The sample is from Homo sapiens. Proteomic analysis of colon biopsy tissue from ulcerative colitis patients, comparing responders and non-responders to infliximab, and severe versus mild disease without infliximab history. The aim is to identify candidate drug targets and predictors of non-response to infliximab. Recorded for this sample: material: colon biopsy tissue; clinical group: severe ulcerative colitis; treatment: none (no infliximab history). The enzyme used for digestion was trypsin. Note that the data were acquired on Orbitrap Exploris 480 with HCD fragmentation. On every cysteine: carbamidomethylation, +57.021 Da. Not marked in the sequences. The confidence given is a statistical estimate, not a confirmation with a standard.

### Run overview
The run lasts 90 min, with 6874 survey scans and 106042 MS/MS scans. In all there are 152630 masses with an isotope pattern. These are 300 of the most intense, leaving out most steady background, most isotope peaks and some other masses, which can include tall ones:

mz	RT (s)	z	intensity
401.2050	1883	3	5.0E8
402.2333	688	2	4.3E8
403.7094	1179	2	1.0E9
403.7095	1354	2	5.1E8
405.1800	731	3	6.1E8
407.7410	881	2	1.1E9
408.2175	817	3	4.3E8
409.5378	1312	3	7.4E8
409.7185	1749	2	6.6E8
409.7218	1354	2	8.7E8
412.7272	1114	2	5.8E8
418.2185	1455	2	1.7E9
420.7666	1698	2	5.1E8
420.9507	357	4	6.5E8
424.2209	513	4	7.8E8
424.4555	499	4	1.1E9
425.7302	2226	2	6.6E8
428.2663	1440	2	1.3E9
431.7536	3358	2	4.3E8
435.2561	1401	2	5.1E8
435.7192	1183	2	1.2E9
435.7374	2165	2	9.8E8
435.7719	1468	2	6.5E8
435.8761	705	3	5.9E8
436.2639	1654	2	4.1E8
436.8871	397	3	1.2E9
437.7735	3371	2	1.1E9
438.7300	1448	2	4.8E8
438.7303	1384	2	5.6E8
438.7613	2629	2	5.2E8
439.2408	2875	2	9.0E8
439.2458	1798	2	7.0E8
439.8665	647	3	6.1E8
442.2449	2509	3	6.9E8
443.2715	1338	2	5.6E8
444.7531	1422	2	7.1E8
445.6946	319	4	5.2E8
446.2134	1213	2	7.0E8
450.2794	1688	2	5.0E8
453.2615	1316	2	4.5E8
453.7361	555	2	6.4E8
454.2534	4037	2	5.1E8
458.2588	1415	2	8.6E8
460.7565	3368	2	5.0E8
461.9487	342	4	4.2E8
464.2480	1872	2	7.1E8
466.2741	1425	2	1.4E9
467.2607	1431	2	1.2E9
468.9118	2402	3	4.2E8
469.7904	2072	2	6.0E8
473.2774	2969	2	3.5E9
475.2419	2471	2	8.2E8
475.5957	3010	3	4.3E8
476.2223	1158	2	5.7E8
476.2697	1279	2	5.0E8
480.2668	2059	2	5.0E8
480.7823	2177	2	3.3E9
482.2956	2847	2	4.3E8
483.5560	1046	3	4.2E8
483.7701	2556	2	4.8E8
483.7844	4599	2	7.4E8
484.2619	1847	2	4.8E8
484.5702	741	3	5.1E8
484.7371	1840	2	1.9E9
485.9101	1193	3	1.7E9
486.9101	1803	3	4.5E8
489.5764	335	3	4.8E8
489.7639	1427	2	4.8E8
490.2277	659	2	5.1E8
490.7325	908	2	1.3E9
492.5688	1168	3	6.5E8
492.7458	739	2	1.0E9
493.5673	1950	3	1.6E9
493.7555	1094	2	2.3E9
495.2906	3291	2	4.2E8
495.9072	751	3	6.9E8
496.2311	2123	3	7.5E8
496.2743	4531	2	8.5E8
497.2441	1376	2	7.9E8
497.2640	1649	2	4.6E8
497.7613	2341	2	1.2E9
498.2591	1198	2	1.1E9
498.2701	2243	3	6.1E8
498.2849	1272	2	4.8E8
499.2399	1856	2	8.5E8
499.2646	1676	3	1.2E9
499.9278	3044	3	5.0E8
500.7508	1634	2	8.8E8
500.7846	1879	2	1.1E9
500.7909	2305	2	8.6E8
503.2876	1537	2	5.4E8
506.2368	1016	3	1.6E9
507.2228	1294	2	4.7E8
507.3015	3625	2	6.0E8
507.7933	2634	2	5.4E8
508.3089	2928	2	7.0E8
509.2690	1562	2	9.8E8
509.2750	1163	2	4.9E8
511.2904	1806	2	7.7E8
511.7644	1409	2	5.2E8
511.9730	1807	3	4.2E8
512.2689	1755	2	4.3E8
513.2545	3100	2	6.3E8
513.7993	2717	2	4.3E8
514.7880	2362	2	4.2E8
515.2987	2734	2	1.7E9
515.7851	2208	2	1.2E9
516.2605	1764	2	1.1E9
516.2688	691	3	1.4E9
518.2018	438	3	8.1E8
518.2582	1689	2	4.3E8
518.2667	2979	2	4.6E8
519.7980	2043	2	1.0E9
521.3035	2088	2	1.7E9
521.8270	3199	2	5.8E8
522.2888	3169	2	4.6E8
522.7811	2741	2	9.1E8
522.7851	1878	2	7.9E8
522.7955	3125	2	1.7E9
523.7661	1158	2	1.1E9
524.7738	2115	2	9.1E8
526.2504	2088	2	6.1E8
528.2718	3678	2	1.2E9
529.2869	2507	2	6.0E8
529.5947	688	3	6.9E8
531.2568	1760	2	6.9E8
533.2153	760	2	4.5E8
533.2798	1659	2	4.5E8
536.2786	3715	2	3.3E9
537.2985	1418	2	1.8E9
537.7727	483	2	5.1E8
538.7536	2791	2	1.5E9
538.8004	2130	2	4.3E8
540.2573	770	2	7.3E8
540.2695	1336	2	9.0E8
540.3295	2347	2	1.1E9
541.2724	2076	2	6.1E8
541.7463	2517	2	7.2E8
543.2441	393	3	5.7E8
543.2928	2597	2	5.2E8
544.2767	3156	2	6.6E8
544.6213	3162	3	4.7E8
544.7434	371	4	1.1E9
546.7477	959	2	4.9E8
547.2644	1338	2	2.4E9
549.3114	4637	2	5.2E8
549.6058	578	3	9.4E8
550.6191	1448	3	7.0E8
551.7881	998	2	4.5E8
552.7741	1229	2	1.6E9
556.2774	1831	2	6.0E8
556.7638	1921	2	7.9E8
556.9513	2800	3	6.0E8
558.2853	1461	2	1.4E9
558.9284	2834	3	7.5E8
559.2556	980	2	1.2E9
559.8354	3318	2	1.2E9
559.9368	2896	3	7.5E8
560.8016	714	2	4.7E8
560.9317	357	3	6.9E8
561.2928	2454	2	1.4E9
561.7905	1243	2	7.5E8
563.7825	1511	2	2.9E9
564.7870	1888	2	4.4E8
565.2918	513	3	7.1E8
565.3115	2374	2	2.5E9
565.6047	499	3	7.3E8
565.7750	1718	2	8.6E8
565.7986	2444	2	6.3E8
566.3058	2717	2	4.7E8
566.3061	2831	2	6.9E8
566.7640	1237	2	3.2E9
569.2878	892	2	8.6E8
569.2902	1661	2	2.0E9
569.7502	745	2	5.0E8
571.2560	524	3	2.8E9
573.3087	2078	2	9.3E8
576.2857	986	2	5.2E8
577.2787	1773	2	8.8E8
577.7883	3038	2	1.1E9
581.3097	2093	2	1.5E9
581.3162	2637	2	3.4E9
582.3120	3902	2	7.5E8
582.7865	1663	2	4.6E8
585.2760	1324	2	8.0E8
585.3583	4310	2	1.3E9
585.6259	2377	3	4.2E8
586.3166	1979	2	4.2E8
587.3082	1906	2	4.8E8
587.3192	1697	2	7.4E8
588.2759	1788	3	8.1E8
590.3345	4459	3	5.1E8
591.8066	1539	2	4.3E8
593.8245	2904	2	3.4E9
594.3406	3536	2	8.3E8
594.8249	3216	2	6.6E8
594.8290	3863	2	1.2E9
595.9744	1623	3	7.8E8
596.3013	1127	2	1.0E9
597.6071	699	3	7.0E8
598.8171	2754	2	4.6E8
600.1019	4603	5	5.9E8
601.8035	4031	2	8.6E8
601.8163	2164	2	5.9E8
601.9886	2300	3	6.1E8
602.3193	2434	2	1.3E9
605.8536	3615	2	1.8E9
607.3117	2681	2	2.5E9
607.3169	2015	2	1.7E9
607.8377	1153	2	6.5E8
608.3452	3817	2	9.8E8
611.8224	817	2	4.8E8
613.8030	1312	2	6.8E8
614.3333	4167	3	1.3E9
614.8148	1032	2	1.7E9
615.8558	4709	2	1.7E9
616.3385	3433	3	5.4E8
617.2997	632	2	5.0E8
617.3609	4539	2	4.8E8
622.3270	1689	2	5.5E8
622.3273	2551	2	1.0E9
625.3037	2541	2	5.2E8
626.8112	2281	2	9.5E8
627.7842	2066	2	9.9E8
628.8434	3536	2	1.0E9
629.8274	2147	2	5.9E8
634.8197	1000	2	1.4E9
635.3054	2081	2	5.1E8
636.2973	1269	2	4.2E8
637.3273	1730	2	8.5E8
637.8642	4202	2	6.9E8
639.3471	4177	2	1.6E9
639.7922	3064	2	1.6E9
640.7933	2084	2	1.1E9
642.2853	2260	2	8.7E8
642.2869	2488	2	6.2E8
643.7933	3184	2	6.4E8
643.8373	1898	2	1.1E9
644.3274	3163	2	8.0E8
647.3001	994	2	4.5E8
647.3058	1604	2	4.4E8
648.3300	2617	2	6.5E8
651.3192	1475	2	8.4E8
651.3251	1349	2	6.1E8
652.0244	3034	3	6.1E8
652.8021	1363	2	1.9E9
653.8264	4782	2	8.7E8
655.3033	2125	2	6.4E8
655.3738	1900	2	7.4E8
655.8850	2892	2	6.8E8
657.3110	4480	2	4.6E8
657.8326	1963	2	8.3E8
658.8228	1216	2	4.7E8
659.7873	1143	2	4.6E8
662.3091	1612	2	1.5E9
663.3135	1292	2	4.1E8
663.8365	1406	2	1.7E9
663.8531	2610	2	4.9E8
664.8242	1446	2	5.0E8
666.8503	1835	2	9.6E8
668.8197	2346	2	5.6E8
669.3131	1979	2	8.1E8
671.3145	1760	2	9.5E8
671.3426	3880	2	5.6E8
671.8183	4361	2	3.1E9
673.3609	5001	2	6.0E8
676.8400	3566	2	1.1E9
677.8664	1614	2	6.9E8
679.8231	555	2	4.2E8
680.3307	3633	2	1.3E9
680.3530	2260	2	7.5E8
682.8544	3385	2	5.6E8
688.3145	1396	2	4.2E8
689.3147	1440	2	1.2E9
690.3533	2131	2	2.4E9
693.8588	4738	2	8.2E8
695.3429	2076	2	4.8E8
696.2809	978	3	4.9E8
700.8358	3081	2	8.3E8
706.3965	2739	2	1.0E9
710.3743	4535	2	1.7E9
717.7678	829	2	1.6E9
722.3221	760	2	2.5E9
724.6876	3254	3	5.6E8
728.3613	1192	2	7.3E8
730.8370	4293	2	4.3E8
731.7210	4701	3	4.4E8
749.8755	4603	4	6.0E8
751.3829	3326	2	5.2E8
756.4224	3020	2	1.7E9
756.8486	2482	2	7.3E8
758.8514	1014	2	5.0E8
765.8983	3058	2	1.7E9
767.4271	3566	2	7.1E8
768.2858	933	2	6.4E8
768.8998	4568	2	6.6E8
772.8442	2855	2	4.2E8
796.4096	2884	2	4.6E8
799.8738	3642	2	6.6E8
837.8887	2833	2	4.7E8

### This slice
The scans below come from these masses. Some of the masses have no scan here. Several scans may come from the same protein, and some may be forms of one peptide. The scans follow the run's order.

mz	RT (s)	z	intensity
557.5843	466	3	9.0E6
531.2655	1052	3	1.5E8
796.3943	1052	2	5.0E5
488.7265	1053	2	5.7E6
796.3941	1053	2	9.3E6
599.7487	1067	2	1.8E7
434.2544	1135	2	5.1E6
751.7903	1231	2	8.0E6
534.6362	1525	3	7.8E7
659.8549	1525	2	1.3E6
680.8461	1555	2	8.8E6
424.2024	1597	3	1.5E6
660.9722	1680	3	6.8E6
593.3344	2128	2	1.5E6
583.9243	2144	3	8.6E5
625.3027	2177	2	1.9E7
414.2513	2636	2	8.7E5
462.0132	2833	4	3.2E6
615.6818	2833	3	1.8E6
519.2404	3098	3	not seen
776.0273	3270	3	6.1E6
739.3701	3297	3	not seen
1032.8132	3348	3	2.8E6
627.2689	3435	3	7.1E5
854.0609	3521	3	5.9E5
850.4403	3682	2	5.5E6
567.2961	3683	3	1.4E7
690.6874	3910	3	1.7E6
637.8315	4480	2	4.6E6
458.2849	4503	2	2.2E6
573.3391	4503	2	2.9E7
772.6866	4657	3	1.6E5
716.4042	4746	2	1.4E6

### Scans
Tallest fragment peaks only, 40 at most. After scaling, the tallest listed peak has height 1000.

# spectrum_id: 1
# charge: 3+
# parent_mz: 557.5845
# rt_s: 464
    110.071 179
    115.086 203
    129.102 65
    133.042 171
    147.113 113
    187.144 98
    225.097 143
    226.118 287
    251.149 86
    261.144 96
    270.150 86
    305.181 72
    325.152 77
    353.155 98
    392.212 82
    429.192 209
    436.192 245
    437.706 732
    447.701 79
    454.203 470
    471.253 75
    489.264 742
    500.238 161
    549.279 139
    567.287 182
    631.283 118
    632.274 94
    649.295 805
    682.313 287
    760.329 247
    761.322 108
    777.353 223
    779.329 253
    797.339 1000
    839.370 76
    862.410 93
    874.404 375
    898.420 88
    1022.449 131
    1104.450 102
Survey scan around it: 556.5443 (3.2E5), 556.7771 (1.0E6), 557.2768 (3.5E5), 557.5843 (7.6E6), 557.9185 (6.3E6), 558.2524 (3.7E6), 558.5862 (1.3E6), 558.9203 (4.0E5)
Sequence: HSQTIDDPQCPSGTK (99%)
Marked peaks: 147.113 y1 | 305.181 y3 | 392.212 y4 | 489.264 y5 | 649.295 y6 | 325.152 y6^2 | 777.353 y7 | 874.404 y8 | 437.706 y8^2 | 1104.450 y10 | 225.097 b2 | 353.155 b3 | 454.203 b4 | 567.287 b5 | 682.313 b6 | 797.339 b7 | 447.701 b8^2 | 1022.449 b9 | 129.102 y1-H2O | 471.253 y5-H2O | 631.283 y6-H2O | 632.274 y6-NH3 | 760.329 y7-NH3 | 429.192 y8-NH3^2 | 436.192 b4-H2O | 549.279 b5-H2O | 779.329 b7-H2O | 226.118 PQ internal | 110.071 immonium H | 133.042 immonium C(cam)

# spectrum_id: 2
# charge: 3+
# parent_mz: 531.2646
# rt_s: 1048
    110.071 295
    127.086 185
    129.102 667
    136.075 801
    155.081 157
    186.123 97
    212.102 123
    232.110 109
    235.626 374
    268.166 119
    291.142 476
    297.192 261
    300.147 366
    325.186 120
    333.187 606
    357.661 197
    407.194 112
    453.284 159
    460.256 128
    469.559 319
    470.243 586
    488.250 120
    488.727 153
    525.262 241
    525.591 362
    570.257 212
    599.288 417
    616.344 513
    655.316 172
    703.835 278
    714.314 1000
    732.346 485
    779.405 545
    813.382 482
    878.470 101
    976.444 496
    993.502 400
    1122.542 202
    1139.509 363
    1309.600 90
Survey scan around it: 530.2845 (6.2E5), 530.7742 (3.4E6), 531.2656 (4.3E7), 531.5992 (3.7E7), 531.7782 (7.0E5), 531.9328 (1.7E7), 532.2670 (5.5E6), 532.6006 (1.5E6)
Sequence: KGPGLYYVDEHGTR (99%)
Marked peaks: 333.187 y3 | 470.243 y4 | 235.626 y4^2 | 599.288 y5 | 300.147 y5^2 | 714.314 y6 | 357.661 y6^2 | 813.382 y7 | 407.194 y7^2 | 976.444 y8 | 488.727 y8^2 | 1139.509 y9 | 570.257 y9^2 | 655.316 y11^2 | 703.835 y12^2 | 469.559 y12^3 | 732.346 y13^2 | 186.123 b2 | 453.284 b5 | 616.344 b6 | 779.405 b7 | 878.470 b8 | 993.502 b9 | 1122.542 b10 | 291.142 y5-H2O^2 | 488.250 b9-H2O^2 | 525.262 precursor-H2O^3 | 525.591 precursor-NH3^3 | 127.086 GP-CO internal | 155.081 GP internal | 212.102 GPG internal | 268.166 PGL internal | 325.186 GPGL internal | 110.071 immonium H | 136.075 immonium Y

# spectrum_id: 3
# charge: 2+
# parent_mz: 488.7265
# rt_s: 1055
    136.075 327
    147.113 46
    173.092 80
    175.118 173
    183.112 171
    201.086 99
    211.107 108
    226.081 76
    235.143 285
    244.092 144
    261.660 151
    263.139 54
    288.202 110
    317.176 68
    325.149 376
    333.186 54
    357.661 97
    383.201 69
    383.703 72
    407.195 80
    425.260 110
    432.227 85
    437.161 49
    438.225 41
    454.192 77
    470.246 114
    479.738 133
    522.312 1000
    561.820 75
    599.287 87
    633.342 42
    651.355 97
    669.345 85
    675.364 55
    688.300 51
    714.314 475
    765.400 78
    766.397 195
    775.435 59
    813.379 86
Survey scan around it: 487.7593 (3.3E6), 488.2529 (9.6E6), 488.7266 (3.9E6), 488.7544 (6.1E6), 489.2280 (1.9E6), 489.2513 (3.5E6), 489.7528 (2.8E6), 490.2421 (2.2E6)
Against scan 2, the neutral mass is about 615.33 Da lighter. The two peak together, so the shorter may have broken off the longer in the ion source. Shared peaks include scan 2's y3, y4, y5, y6, y6^2, y7 and y7^2. Moved by the same mass: that scan's b8 to 263.139 (b2 here).
Sequence: YVDEHGTR (99%)
Marked peaks: 175.118 y1 | 333.186 y3 | 470.246 y4 | 599.287 y5 | 714.314 y6 | 357.661 y6^2 | 813.379 y7 | 407.195 y7^2 | 263.139 b2 | 235.143 a2 | 136.075 immonium Y

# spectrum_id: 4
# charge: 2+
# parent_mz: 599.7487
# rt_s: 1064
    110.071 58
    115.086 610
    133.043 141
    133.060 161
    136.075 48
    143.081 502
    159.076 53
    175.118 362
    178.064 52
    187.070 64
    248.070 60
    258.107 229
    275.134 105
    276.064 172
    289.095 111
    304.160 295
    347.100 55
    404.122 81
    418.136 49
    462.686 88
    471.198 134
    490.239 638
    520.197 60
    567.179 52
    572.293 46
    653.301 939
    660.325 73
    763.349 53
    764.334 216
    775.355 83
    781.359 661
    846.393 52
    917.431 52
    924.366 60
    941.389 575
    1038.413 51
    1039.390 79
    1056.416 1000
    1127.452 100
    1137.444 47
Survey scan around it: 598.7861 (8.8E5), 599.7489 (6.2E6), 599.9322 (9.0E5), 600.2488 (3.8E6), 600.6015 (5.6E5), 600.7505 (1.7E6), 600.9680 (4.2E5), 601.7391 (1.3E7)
Sequence: AADCQYWER (99%)
Marked peaks: 175.118 y1 | 304.160 y2 | 490.239 y3 | 653.301 y4 | 781.359 y5 | 941.389 y6 | 471.198 y6^2 | 1056.416 y7 | 1127.452 y8 | 143.081 b2 | 258.107 b3 | 418.136 b4 | 763.349 y5-H2O | 764.334 y5-NH3 | 924.366 y6-NH3 | 462.686 y6-NH3^2 | 1038.413 y7-H2O | 1039.390 y7-NH3 | 520.197 y7-NH3^2 | 115.086 a2 | 159.076 AD-CO internal | 187.070 AD internal | 248.070 DC-CO internal | 276.064 DC internal | 289.095 CQ internal | 347.100 ADC internal | 404.122 DCQ internal | 133.043 immonium C(cam) | 136.075 immonium Y

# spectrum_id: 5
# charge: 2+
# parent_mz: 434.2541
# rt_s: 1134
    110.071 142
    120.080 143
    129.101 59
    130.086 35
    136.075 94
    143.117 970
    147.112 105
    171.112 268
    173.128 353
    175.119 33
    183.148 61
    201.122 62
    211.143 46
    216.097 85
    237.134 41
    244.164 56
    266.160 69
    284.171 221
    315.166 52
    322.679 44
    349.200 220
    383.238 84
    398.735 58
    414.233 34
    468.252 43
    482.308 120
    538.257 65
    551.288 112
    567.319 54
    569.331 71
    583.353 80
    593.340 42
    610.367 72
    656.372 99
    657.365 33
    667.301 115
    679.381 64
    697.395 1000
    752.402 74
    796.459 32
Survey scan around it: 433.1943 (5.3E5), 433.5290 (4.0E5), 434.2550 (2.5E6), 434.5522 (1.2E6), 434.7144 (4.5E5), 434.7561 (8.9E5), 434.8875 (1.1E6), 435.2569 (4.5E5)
Sequence: GLNSIVHK (98%)
Marked peaks: 147.112 y1 | 284.171 y2 | 383.238 y3 | 583.353 y5 | 697.395 y6 | 349.200 y6^2 | 171.112 b2 | 129.101 y1-H2O | 130.086 y1-NH3 | 266.160 y2-H2O | 679.381 y6-H2O | 143.117 a2 | 173.128 SI-CO internal | 201.122 SI internal | 237.134 VH internal | 315.166 LNS internal | 414.233 NSIV internal | 110.071 immonium H

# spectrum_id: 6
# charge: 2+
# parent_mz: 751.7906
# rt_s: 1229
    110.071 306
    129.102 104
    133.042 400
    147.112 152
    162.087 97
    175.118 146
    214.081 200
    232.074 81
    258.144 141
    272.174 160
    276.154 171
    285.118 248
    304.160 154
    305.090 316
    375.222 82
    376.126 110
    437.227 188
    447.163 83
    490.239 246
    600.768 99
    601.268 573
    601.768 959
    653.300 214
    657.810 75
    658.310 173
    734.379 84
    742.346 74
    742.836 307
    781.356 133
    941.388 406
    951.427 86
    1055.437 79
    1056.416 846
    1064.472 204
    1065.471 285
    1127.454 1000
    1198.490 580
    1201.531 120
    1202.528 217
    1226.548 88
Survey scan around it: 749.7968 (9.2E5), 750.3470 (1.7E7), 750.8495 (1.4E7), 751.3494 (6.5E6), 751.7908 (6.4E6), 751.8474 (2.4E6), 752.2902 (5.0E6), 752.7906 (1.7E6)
Relative to scan 4, this peptide measures about 304.08 Da heavier. Shared peaks include that scan's y1, y2, y3, y4, y5, y6, y7 and y8. Moved by the same mass: scan 4's b2 to 447.163 (b5 here).
Sequence: SGCAADCQYWER (99%)
Marked peaks: 175.118 y1 | 304.160 y2 | 490.239 y3 | 653.300 y4 | 781.356 y5 | 941.388 y6 | 1056.416 y7 | 1127.454 y8 | 1198.490 y9 | 305.090 b3 | 376.126 b4 | 447.163 b5 | 232.074 CA internal | 133.042 immonium C(cam)

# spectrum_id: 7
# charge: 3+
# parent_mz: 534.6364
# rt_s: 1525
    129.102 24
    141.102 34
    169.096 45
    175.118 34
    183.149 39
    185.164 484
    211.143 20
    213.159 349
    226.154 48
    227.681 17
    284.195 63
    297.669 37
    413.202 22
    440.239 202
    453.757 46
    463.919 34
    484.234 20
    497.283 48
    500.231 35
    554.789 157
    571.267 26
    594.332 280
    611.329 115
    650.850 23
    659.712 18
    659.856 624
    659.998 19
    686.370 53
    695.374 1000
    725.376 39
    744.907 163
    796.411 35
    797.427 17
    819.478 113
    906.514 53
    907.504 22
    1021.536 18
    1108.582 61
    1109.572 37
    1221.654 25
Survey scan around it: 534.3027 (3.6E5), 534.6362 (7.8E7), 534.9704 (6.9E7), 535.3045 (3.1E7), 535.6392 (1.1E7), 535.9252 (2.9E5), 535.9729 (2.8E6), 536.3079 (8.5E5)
Sequence: IVAPISDSPKPPPQR (99%)
Marked peaks: 175.118 y1 | 497.283 y4 | 594.332 y5 | 297.669 y5^2 | 819.478 y7 | 906.514 y8 | 453.757 y8^2 | 1021.536 y9 | 554.789 y10^2 | 1221.654 y11 | 611.329 y11^2 | 659.856 y12^2 | 440.239 y12^3 | 695.374 y13^2 | 463.919 y13^3 | 744.907 y14^2 | 213.159 b2 | 284.195 b3 | 650.850 y12-H2O^2 | 686.370 y13-H2O^2 | 185.164 a2 | 141.102 AP-CO internal | 169.096 AP internal | 183.149 PI-CO internal | 211.143 PI internal | 226.154 PK internal | 413.202 PISD internal | 500.231 PISDS internal

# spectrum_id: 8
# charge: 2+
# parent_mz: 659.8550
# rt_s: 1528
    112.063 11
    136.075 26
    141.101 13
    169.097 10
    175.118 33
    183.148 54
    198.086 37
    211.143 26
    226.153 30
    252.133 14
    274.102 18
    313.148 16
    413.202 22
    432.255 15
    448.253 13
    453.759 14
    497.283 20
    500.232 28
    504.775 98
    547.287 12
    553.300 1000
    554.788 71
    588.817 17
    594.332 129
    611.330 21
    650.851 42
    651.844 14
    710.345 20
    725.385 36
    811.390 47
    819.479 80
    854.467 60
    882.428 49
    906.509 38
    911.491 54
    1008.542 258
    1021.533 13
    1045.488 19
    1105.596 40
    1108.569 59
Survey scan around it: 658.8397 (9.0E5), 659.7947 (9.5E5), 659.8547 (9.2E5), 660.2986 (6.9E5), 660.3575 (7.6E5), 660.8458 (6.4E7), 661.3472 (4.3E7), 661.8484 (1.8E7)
Compared with scan 7, this peptide measures about 283.19 Da lighter. The two peak together, so the shorter may have broken off the longer in the ion source. The peaks in common include that scan's y4, y5, y7, y8, y8^2, y9, y10^2 and y11^2.
Sequence: PISDSPKPPPQR (99%)
Marked peaks: 175.118 y1 | 497.283 y4 | 594.332 y5 | 819.479 y7 | 906.509 y8 | 453.759 y8^2 | 1021.533 y9 | 1108.569 y10 | 554.788 y10^2 | 611.330 y11^2 | 211.143 b2 | 413.202 b4 | 500.232 b5 | 725.385 b7 | 183.148 a2 | 650.851 precursor-H2O^2

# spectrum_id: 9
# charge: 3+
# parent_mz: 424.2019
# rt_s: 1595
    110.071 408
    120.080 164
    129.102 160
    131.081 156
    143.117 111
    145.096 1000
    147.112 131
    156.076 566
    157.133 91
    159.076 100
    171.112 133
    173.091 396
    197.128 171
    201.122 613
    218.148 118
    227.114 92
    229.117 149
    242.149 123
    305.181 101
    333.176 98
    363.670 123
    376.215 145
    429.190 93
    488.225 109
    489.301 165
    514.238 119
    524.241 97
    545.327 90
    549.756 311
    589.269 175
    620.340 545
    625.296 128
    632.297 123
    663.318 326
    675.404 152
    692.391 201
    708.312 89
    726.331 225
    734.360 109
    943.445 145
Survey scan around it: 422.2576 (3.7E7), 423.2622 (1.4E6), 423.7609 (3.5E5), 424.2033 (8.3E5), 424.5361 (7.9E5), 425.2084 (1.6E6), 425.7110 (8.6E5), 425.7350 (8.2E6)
Sequence: TAAGLMHTFNAH (99%)
Marked peaks: 156.076 y1 | 227.114 y2 | 488.225 y4 | 589.269 y5 | 726.331 y6 | 363.670 y6^2 | 429.190 y7^2 | 514.238 y9^2 | 549.756 y10^2 | 173.091 b2 | 708.312 y6-H2O | 145.096 a2 | 143.117 GL-CO internal | 171.112 GL internal | 242.149 AGL internal | 110.071 immonium H | 120.080 immonium F

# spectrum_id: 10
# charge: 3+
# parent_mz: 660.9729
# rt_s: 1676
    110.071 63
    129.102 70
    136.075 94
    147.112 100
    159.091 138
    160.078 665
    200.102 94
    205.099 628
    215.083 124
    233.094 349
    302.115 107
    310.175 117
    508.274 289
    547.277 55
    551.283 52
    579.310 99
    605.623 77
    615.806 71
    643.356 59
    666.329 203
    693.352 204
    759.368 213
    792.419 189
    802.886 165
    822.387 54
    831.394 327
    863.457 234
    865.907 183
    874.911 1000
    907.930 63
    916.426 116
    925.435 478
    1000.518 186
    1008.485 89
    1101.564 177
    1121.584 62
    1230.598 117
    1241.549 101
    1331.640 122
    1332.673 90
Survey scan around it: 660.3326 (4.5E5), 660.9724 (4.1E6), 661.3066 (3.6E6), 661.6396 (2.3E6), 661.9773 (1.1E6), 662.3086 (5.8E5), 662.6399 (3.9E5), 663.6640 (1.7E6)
Sequence: MTSGSWTETHAVNAPTYK (99%)
Marked peaks: 147.112 y1 | 310.175 y2 | 508.274 y4 | 579.310 y5 | 693.352 y6 | 792.419 y7 | 863.457 y8 | 1000.518 y9 | 1101.564 y10 | 551.283 y10^2 | 1230.598 y11 | 615.806 y11^2 | 1331.640 y12 | 666.329 y12^2 | 759.368 y13^2 | 802.886 y14^2 | 831.394 y15^2 | 874.911 y16^2 | 925.435 y17^2 | 233.094 b2 | 129.102 y1-H2O | 822.387 y15-H2O^2 | 865.907 y16-H2O^2 | 916.426 y17-H2O^2 | 215.083 b2-H2O | 302.115 b3-H2O | 205.099 a2 | 110.071 immonium H | 136.075 immonium Y | 159.091 immonium W

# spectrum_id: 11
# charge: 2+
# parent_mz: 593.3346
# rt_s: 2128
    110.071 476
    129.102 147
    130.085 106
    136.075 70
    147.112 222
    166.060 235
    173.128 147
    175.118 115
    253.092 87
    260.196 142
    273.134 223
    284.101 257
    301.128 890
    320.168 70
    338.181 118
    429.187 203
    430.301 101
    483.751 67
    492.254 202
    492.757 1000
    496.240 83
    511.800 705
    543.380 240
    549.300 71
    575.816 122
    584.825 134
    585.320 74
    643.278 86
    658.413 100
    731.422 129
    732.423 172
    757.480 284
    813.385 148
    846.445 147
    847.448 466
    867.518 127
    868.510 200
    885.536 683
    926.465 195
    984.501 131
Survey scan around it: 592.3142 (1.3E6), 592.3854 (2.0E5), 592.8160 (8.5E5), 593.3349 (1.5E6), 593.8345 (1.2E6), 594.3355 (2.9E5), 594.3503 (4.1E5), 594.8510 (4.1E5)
Sequence: YHQVDIGLIK (99%)
Marked peaks: 147.112 y1 | 260.196 y2 | 430.301 y4 | 543.380 y5 | 658.413 y6 | 757.480 y7 | 885.536 y8 | 511.800 y9^2 | 301.128 b2 | 429.187 b3 | 643.278 b5 | 813.385 b7 | 926.465 b8 | 129.102 y1-H2O | 130.085 y1-NH3 | 867.518 y8-H2O | 868.510 y8-NH3 | 273.134 a2 | 584.825 precursor-NH3^2 | 110.071 immonium H | 136.075 immonium Y

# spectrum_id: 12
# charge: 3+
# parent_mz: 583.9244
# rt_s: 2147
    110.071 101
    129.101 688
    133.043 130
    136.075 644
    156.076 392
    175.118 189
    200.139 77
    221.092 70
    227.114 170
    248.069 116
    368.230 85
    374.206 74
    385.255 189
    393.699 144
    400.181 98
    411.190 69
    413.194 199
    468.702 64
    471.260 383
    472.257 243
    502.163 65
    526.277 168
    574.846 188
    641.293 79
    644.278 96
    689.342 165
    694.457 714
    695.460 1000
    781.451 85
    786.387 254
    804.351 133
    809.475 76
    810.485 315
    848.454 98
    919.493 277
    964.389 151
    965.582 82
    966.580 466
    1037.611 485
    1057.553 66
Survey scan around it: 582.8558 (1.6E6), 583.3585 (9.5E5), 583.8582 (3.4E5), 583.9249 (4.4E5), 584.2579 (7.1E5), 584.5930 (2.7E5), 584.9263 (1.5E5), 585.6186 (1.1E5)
Sequence: YGNKPEDCPYLWAH (99%)
Marked peaks: 156.076 y1 | 227.114 y2 | 413.194 y3 | 526.277 y4 | 689.342 y5 | 786.387 y6 | 393.699 y6^2 | 644.278 y10^2 | 221.092 b2 | 804.351 b7 | 964.389 b8 | 374.206 PYL internal | 502.163 PEDC internal | 110.071 immonium H | 133.043 immonium C(cam) | 136.075 immonium Y

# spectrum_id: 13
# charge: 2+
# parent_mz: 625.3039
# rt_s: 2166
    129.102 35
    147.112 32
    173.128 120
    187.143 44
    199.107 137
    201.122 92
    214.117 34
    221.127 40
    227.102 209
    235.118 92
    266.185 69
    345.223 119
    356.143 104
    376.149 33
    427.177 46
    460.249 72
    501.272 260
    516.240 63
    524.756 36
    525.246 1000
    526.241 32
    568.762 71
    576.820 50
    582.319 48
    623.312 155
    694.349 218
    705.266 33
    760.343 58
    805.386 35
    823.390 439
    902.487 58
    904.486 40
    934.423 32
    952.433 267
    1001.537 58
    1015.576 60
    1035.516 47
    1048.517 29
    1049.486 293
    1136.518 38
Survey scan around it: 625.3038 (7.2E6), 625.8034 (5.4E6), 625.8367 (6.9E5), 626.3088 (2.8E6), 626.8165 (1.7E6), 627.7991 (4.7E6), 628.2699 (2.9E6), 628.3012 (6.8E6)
Sequence: LSPEEAYDLGR (99%)
Marked peaks: 345.223 y3 | 460.249 y4 | 623.312 y5 | 694.349 y6 | 823.390 y7 | 952.433 y8 | 1049.486 y9 | 525.246 y9^2 | 1136.518 y10 | 568.762 y10^2 | 201.122 b2 | 805.386 y7-H2O | 934.423 y8-H2O | 516.240 y9-H2O^2 | 173.128 a2 | 199.107 PE-CO internal | 227.102 PE internal | 356.143 PEE internal | 427.177 PEEA internal | 705.266 PEEAYD internal

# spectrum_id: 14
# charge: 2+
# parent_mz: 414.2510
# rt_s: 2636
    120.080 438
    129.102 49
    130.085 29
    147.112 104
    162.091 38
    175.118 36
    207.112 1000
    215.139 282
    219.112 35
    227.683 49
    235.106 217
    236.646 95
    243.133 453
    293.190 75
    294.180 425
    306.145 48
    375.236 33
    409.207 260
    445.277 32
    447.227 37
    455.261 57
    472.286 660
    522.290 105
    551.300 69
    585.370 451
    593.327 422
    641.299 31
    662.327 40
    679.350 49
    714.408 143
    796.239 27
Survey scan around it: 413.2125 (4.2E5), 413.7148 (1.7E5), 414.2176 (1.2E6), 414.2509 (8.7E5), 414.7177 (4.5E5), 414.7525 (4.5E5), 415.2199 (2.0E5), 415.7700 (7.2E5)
Sequence: LELPLSR (95%)
Marked peaks: 175.118 y1 | 375.236 y3 | 472.286 y4 | 236.646 y4^2 | 585.370 y5 | 293.190 y5^2 | 714.408 y6 | 243.133 b2 | 455.261 y4-NH3 | 215.139 a2

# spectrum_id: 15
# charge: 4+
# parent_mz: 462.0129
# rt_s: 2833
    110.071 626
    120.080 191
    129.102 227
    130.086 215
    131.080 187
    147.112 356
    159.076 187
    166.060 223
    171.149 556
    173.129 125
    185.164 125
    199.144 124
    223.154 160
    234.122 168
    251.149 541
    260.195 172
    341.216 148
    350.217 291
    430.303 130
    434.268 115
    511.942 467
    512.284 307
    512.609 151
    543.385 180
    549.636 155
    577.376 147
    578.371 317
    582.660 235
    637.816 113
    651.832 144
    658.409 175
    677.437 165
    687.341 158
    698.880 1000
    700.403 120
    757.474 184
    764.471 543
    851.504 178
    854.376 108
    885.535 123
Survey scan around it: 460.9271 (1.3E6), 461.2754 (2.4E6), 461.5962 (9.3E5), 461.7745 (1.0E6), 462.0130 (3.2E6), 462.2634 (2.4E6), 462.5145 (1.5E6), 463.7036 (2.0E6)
Against scan 11, the neutral mass is about 659.37 Da heavier. The peaks in common include scan 11's y1, y2, y4, y5, y6, y7 and y8.
Sequence: VVLHPNYHQVDIGLIK (99%)
Marked peaks: 147.112 y1 | 260.195 y2 | 430.303 y4 | 543.385 y5 | 658.409 y6 | 757.474 y7 | 885.535 y8 | 698.880 y12^2 | 511.942 y13^3 | 549.636 y14^3 | 582.660 y15^3 | 199.144 b2 | 651.832 b11^2 | 129.102 y1-H2O | 130.086 y1-NH3 | 434.268 y8-H2O^2 | 171.149 a2 | 223.154 LH-CO internal | 251.149 LH internal | 350.217 VLH internal | 110.071 immonium H

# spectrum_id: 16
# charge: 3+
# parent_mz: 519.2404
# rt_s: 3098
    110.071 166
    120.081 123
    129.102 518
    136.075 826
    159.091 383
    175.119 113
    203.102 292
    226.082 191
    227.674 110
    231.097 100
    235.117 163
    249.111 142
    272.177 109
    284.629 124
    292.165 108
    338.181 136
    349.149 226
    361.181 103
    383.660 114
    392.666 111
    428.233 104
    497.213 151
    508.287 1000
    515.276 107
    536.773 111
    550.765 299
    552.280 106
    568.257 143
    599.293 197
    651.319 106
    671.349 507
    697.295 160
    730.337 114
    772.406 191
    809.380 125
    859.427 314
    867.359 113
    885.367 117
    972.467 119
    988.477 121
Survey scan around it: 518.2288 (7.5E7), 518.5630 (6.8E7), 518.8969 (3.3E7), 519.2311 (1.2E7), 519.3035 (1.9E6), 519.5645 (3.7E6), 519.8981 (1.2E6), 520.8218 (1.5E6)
Sequence: PFDHAESTYGLYR (99%)
Marked peaks: 175.119 y1 | 338.181 y2 | 508.287 y4 | 671.349 y5 | 772.406 y6 | 859.427 y7 | 988.477 y8 | 497.213 b4 | 249.111 b4^2 | 568.257 b5 | 284.629 b5^2 | 697.295 b6 | 349.149 b6^2 | 392.666 b7^2 | 885.367 b8 | 383.660 b7-H2O^2 | 867.359 b8-H2O | 110.071 immonium H | 120.081 immonium F | 136.075 immonium Y

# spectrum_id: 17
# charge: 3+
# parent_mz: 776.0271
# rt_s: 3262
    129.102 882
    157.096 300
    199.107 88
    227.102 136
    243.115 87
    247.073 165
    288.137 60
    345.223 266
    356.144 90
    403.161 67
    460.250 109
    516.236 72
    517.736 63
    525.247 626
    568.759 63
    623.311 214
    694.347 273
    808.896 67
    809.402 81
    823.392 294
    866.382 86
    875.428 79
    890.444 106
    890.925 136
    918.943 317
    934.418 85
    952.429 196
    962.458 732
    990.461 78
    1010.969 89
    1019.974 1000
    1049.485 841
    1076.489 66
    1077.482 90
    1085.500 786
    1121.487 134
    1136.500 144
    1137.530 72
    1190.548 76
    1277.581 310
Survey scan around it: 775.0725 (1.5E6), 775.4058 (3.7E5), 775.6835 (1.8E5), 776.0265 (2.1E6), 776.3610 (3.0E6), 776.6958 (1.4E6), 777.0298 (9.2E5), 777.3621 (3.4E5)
Against scan 13, the neutral mass is about 1076.47 Da heavier. Shared peaks include scan 13's y5, y6, y7, y8, y9, y9^2, y10 and y10^2. Moved by the same mass: scan 13's b2 to 1277.581 (b12 here).
Sequence: GVMDSGYRPNLSPEEAYDLGR (99%)
Marked peaks: 345.223 y3 | 460.250 y4 | 623.311 y5 | 694.347 y6 | 823.392 y7 | 952.429 y8 | 1049.485 y9 | 525.247 y9^2 | 1136.500 y10 | 568.759 y10^2 | 808.896 y14^2 | 890.444 y15^2 | 918.943 y16^2 | 962.458 y17^2 | 1019.974 y18^2 | 1085.500 y19^2 | 157.096 b2 | 288.137 b3 | 403.161 b4 | 866.382 b8 | 1077.482 b10 | 1190.548 b11 | 1277.581 b12 | 1076.489 b20^2 | 934.418 y8-H2O | 516.236 y9-H2O^2 | 1010.969 y18-H2O^2 | 129.102 a2 | 199.107 PE-CO internal | 227.102 PE internal | 247.073 MD internal | 356.144 PEE internal | 809.402 y14^2 isotope

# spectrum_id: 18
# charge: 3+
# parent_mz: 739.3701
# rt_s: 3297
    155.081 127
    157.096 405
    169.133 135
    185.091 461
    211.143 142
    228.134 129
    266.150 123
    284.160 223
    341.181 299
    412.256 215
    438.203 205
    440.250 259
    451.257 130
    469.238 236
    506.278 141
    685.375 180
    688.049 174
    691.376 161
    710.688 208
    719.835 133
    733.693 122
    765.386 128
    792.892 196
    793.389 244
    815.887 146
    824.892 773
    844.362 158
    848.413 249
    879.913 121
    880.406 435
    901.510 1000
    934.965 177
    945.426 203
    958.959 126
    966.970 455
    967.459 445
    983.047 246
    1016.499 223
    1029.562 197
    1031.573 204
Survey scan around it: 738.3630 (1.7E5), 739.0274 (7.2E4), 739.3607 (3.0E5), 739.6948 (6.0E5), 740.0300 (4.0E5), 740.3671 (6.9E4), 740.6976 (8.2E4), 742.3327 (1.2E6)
Sequence: SPVGVQPILNEHTFCVGM[Oxidation]SK (90%)
Marked peaks: 438.203 y4 | 844.362 y7 | 945.426 y8 | 719.835 y12^2 | 824.892 y14^2 | 966.970 y17^2 | 1016.499 y18^2 | 185.091 b2 | 284.160 b3 | 341.181 b4 | 440.250 b5 | 792.892 y14-CH4SO^2 | 815.887 y14-H2O^2 | 879.913 y15-H2O^2 | 880.406 y15-NH3^2 | 934.965 y17-CH4SO^2 | 266.150 b3-H2O | 157.096 a2 | 412.256 a5 | 733.693 precursor-NH3^3 | 211.143 PI internal | 228.134 VQ internal | 793.389 y14-CH4SO^2 isotope

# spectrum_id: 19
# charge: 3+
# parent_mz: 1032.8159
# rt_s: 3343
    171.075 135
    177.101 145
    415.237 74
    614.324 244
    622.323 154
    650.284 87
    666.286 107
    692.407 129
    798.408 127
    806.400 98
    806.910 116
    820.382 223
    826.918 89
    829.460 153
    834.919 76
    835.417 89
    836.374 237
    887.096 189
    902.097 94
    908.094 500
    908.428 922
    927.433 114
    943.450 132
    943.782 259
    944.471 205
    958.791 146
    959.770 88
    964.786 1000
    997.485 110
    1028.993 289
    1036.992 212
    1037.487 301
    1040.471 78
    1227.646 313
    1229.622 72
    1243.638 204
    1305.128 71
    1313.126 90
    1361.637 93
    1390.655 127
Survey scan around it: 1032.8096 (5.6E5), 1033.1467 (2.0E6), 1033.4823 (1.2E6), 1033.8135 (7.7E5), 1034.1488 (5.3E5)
Sequence: GFP[Oxidation]GPP[Oxidation]GP[Oxidation]DGLP[Oxidation]GSM[Oxidation]GPP[Oxidation]GTPSVDHGFLVTR (20%); alternatively GFP[Oxidation]GPP[Oxidation]GP[Oxidation]DGLP[Oxidation]GSMGPP[Oxidation]GTP[Oxidation]SVDHGFLVTR (10%); alternatively none of these (70%)
The doubt is over which residue is modified.
Marked peaks (best match): 692.407 y6 | 829.460 y7 | 415.237 y7^2 | 1227.646 y11 | 614.324 y11^2 | 798.408 y15^2 | 826.918 y16^2 | 1028.993 y20^2 | 1313.126 y26^2 | 1361.637 y27^2 | 964.786 y29^3 | 1040.471 b11 | 177.101 a2

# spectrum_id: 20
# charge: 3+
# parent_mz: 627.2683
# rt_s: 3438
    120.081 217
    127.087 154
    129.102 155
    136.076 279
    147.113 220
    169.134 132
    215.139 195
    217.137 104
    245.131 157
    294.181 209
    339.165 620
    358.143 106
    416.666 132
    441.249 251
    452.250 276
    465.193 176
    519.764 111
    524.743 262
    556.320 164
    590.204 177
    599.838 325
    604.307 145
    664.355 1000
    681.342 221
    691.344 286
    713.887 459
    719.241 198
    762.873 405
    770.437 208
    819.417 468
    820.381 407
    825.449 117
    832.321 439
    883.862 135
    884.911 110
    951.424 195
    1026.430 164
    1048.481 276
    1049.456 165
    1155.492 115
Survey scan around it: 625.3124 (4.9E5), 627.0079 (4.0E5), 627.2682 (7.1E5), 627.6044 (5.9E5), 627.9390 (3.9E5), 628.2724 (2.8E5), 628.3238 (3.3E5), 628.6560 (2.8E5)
Sequence: IECHYEPMESYFFK (99%)
Marked peaks: 147.113 y1 | 294.181 y2 | 441.249 y3 | 604.307 y4 | 691.344 y5 | 820.381 y6 | 951.424 y7 | 1048.481 y8 | 524.743 y8^2 | 883.862 y13^2 | 832.321 b6 | 416.666 b6^2 | 465.193 b7^2 | 129.102 y1-H2O | 215.139 a2 | 358.143 EPM internal | 590.204 ECHY internal | 120.081 immonium F | 136.076 immonium Y

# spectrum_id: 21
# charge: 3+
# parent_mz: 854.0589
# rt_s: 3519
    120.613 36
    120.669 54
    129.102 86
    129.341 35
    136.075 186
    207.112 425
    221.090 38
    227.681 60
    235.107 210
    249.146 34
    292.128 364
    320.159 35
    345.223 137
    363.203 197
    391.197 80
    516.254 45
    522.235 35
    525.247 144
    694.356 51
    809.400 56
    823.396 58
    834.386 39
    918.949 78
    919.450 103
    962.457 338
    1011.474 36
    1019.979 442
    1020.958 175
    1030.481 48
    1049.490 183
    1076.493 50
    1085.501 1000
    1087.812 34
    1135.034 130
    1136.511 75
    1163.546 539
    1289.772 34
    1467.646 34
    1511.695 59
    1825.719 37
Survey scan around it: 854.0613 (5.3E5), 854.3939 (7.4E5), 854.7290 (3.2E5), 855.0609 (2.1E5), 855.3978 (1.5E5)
Compared with scan 17, the neutral mass is about 234.10 Da heavier. Shared peaks include scan 17's y7, y9, y9^2, y10, y16^2, y17^2, y18^2 and y19^2. Moved by the same mass: that scan's b2 to 391.197 (b4 here), b3 to 522.235 (b5 here), b12 to 1511.695 (b14 here).
Sequence: AYGVMDSGYRPNLSPEEAYDLGR (99%)
Marked peaks: 345.223 y3 | 694.356 y6 | 823.396 y7 | 1049.490 y9 | 525.247 y9^2 | 1136.511 y10 | 918.949 y16^2 | 962.457 y17^2 | 1019.979 y18^2 | 1085.501 y19^2 | 1135.034 y20^2 | 1163.546 y21^2 | 235.107 b2 | 292.128 b3 | 391.197 b4 | 522.235 b5 | 1511.695 b14 | 1011.474 y18-NH3^2 | 1076.493 y19-H2O^2 | 207.112 a2 | 363.203 a4 | 221.090 YG internal | 320.159 YGV internal | 136.075 immonium Y | 919.450 y16^2 isotope

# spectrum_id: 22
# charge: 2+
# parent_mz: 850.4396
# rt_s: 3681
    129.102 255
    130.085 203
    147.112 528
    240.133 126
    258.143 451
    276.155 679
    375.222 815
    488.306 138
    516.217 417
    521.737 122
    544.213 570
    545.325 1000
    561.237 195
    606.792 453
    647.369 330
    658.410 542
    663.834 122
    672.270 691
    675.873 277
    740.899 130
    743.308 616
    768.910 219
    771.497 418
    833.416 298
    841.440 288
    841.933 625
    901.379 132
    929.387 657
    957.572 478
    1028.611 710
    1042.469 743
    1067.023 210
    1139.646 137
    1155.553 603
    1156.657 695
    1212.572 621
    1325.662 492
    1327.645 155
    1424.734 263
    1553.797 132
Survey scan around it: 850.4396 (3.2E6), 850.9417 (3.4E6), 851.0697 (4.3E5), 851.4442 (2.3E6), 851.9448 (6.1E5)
Sequence: YGEGHQAWIIGIVEK (99%)
Marked peaks: 147.112 y1 | 276.155 y2 | 375.222 y3 | 488.306 y4 | 545.325 y5 | 658.410 y6 | 771.497 y7 | 957.572 y8 | 1028.611 y9 | 1156.657 y10 | 647.369 y11^2 | 675.873 y12^2 | 768.910 y14^2 | 544.213 b5 | 672.270 b6 | 743.308 b7 | 929.387 b8 | 1042.469 b9 | 521.737 b9^2 | 1155.553 b10 | 1212.572 b11 | 606.792 b11^2 | 1325.662 b12 | 1424.734 b13 | 129.102 y1-H2O | 130.085 y1-NH3 | 258.143 y2-H2O | 1139.646 y10-NH3 | 516.217 a5 | 841.440 precursor-H2O^2 | 841.933 precursor-NH3^2

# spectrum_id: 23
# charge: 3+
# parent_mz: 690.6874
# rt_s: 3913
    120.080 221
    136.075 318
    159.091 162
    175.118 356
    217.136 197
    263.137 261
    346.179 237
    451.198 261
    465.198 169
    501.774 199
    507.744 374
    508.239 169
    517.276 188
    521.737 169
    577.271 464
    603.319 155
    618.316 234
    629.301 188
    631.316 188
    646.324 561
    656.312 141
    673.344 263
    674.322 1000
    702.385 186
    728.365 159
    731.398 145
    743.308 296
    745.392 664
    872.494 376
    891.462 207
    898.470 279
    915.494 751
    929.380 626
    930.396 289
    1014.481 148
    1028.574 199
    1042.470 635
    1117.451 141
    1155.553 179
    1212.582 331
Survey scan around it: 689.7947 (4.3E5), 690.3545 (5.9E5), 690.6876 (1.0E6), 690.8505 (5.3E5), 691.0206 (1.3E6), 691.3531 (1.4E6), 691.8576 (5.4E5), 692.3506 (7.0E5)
Relative to scan 22, this peptide measures about 370.18 Da heavier. Recurring here: scan 22's b7, b8, b9, b9^2, b10 and b11. Shifted by that mass: scan 22's y1 to 517.276 (y4 here), y2 to 646.324 (y5 here), y3 to 745.392 (y6 here), y5 to 915.494 (y8 here), y6 to 1028.574 (y9 here).
Sequence: YGEGHQAWIIGIVEK[Carbamyl]GNR (90%)
Marked peaks: 175.118 y1 | 346.179 y3 | 517.276 y4 | 646.324 y5 | 745.392 y6 | 915.494 y8 | 1028.574 y9 | 743.308 b7 | 929.380 b8 | 465.198 b8^2 | 1042.470 b9 | 521.737 b9^2 | 1155.553 b10 | 1212.582 b11 | 891.462 b16^2 | 629.301 y5-NH3 | 728.365 y6-NH3 | 898.470 y8-NH3 | 1014.481 a9 | 136.075 immonium Y | 159.091 immonium W

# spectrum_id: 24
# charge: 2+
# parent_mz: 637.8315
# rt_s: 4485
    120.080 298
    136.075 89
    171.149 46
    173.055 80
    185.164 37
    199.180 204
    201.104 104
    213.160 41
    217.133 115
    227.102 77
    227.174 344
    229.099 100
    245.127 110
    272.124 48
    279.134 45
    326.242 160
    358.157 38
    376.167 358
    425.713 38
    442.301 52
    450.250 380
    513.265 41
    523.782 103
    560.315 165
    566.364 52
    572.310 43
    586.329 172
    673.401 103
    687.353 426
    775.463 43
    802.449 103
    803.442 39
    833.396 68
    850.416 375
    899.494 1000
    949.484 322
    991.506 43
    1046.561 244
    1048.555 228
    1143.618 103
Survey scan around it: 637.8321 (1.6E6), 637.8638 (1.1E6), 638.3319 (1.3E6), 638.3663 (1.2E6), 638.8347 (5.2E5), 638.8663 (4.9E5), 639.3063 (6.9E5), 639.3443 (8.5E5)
Sequence: unassigned
A peptide near this m/z would explain some peaks: LLVVYPWTQR, charge 2, m/z 637.86; its peaks: 227.174 b2 | 326.242 b3 | 687.353 y5 | 850.416 y6 | 949.484 y7 | 1048.555 y8

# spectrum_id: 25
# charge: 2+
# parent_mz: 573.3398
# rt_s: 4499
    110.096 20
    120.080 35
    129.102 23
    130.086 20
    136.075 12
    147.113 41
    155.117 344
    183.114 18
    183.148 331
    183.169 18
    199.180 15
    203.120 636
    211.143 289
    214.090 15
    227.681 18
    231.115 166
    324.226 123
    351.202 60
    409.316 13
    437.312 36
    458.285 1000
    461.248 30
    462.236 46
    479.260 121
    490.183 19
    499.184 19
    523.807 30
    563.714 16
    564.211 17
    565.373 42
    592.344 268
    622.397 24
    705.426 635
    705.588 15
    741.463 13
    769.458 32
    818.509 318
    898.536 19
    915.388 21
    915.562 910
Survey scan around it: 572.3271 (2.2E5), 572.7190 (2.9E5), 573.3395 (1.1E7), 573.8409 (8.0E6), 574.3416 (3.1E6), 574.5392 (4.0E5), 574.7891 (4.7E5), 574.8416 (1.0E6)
Sequence: VMPLIIQGFK (99%)
Marked peaks: 147.113 y1 | 351.202 y3 | 479.260 y4 | 592.344 y5 | 705.426 y6 | 818.509 y7 | 915.562 y8 | 458.285 y8^2 | 523.807 y9^2 | 231.115 b2 | 129.102 y1-H2O | 130.086 y1-NH3 | 461.248 y4-H2O | 462.236 y4-NH3 | 898.536 y8-NH3 | 203.120 a2 | 183.148 PL-CO internal | 211.143 PL internal | 324.226 PLI internal | 437.312 PLII internal | 565.373 PLIIQ internal | 120.080 immonium F

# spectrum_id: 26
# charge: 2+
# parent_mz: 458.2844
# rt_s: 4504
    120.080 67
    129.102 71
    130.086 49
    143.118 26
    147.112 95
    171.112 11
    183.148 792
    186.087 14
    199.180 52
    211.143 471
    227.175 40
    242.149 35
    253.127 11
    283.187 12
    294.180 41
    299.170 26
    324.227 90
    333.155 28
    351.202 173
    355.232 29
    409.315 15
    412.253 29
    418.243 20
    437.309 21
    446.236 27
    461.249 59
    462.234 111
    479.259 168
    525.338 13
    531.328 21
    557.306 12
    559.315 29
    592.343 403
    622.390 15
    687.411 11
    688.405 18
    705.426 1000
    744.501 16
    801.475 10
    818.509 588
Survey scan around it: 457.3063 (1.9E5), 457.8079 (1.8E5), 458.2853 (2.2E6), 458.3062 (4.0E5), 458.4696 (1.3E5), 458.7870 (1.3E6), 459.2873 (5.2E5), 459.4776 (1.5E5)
Against scan 25, the neutral mass is about 230.11 Da lighter. The two peak together, so the shorter may have broken off the longer in the ion source. Shared peaks include scan 25's y1, y3, y4, y5, y6 and y7.
Sequence: PLIIQGFK (99%)
Marked peaks: 147.112 y1 | 294.180 y2 | 351.202 y3 | 479.259 y4 | 592.343 y5 | 705.426 y6 | 818.509 y7 | 211.143 b2 | 324.227 b3 | 437.309 b4 | 622.390 b6 | 129.102 y1-H2O | 130.086 y1-NH3 | 461.249 y4-H2O | 462.234 y4-NH3 | 688.405 y6-NH3 | 183.148 a2 | 409.315 a4 | 186.087 QG internal | 199.180 LI-CO internal | 227.175 LI internal | 242.149 IQ internal | 299.170 IQG internal | 333.155 QGF internal | 355.232 IIQ internal | 412.253 IIQG internal | 446.236 IQGF internal | 120.080 immonium F

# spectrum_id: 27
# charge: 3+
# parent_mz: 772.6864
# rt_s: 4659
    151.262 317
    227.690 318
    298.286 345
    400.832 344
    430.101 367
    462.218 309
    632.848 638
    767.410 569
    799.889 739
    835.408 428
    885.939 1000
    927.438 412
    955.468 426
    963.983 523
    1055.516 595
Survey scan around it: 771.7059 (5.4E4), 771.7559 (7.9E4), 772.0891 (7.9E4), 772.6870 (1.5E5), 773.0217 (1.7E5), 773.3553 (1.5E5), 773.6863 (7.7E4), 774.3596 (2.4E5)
Sequence: DNCGVTALMDAIQCGHIDVAR (90%)
Marked peaks: 767.410 y7 | 927.438 y8 | 1055.516 y9 | 799.889 y14^2 | 835.408 y15^2 | 885.939 y16^2 | 963.983 y18^2 | 955.468 y18-NH3^2 | 430.101 b4-NH3

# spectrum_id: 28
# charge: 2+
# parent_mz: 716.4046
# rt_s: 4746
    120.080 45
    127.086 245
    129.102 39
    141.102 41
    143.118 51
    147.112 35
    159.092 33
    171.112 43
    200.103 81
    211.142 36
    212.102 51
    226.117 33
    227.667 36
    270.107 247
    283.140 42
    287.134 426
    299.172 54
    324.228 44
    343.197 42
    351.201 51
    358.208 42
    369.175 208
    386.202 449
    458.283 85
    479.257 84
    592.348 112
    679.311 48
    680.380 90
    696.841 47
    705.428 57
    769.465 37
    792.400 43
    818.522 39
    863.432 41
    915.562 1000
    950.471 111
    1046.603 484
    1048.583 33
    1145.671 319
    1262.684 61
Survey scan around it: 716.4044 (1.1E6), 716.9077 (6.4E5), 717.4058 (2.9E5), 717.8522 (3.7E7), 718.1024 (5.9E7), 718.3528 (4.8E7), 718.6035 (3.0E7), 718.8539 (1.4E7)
Against scan 25, this peptide measures about 286.13 Da heavier. Recurring here: that scan's y1, y3, y4, y5, y6, y8 and y8^2.
Sequence: DK[Carbamyl]VMPLIIQGFK (90%)
Marked peaks: 147.112 y1 | 351.201 y3 | 479.257 y4 | 592.348 y5 | 705.428 y6 | 915.562 y8 | 458.283 y8^2 | 1046.603 y9 | 1145.671 y10 | 287.134 b2 | 386.202 b3 | 129.102 y1-H2O | 270.107 b2-NH3 | 369.175 b3-NH3 | 358.208 a3 | 211.142 PL internal | 299.172 IQG internal | 324.228 PLI internal | 120.080 immonium F

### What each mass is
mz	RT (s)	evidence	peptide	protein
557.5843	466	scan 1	HSQTIDDPQCPSGTK	COL4A1
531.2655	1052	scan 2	KGPGLYYVDEHGTR	PSMB8
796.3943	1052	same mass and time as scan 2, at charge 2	KGPGLYYVDEHGTR	PSMB8
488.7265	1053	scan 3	YVDEHGTR	PSMB8
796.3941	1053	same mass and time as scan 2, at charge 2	KGPGLYYVDEHGTR	PSMB8
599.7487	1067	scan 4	AADCQYWER	PSMB8
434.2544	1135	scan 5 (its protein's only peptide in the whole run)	GLNSIVHK	SAMD9L (rests on one peptide)
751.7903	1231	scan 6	SGCAADCQYWER	PSMB8
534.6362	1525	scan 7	IVAPISDSPKPPPQR	PGLS
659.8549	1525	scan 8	PISDSPKPPPQR	PGLS
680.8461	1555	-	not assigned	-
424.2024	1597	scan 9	TAAGLMHTFNAH	SEPHS1 (or a close relative)
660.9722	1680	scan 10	MTSGSWTETHAVNAPTYK	PTPRK
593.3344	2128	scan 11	YHQVDIGLIK	HPR
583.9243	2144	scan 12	YGNKPEDCPYLWAH	AGL
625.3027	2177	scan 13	LSPEEAYDLGR	PSMB8
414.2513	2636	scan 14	LELPLSR	MEX3D
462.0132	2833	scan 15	VVLHPNYHQVDIGLIK	HPR
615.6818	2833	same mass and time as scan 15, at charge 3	VVLHPNYHQVDIGLIK	HPR
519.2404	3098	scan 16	PFDHAESTYGLYR	PGLS
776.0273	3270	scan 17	GVMDSGYRPNLSPEEAYDLGR	PSMB8
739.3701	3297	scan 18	SPVGVQPILNEHTFCVGM[Oxidation]SK	HPR
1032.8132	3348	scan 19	GFP[Oxidation]GPP[Oxidation]GP[Oxidation]DGLP[Oxidation]GSM[Oxidation]GPP[Oxidation]GTPSVDHGFLVTR (only a guess)	COL4A1, if the peptide is right
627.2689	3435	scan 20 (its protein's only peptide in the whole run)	IECHYEPMESYFFK	PLEKHS1 (rests on one peptide)
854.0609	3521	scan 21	AYGVMDSGYRPNLSPEEAYDLGR	PSMB8
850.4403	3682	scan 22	YGEGHQAWIIGIVEK	SEPHS1
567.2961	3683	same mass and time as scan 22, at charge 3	YGEGHQAWIIGIVEK	SEPHS1
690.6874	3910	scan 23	YGEGHQAWIIGIVEK[Carbamyl]GNR	SEPHS1
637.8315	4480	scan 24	not assigned	-
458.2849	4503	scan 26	PLIIQGFK	SEPHS1
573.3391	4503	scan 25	VMPLIIQGFK	SEPHS1
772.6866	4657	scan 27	DNCGVTALMDAIQCGHIDVAR	ANKRD16
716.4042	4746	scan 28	DK[Carbamyl]VMPLIIQGFK	SEPHS1

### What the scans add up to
- Scans 2, 3, 4, 6, 13, 17 and 21: 7 peptides of Proteasome subunit beta type-8 (PSMB8, P28062). These scans cover residues 118-129, 179-192 and 207-229 of its 276 residues.
- Scans 7, 8 and 16: 3 peptides of 6-phosphogluconolactonase (PGLS, O95336). These scans cover residues 84-96 and 171-185 of its 258 residues.
- Scans 9, 22, 23, 25, 26 and 28: 6 peptides of Selenide, water dikinase 1 (SEPHS1, P49903). These scans cover residues 138-149, 250-261 and 345-362 of its 392 residues. 1 of the peptides could also come from a close relative.
- Scans 11, 15 and 18: 3 peptides of Haptoglobin-related protein (HPR, P00739). These scans cover residues 178-193 and 268-287 of its 348 residues.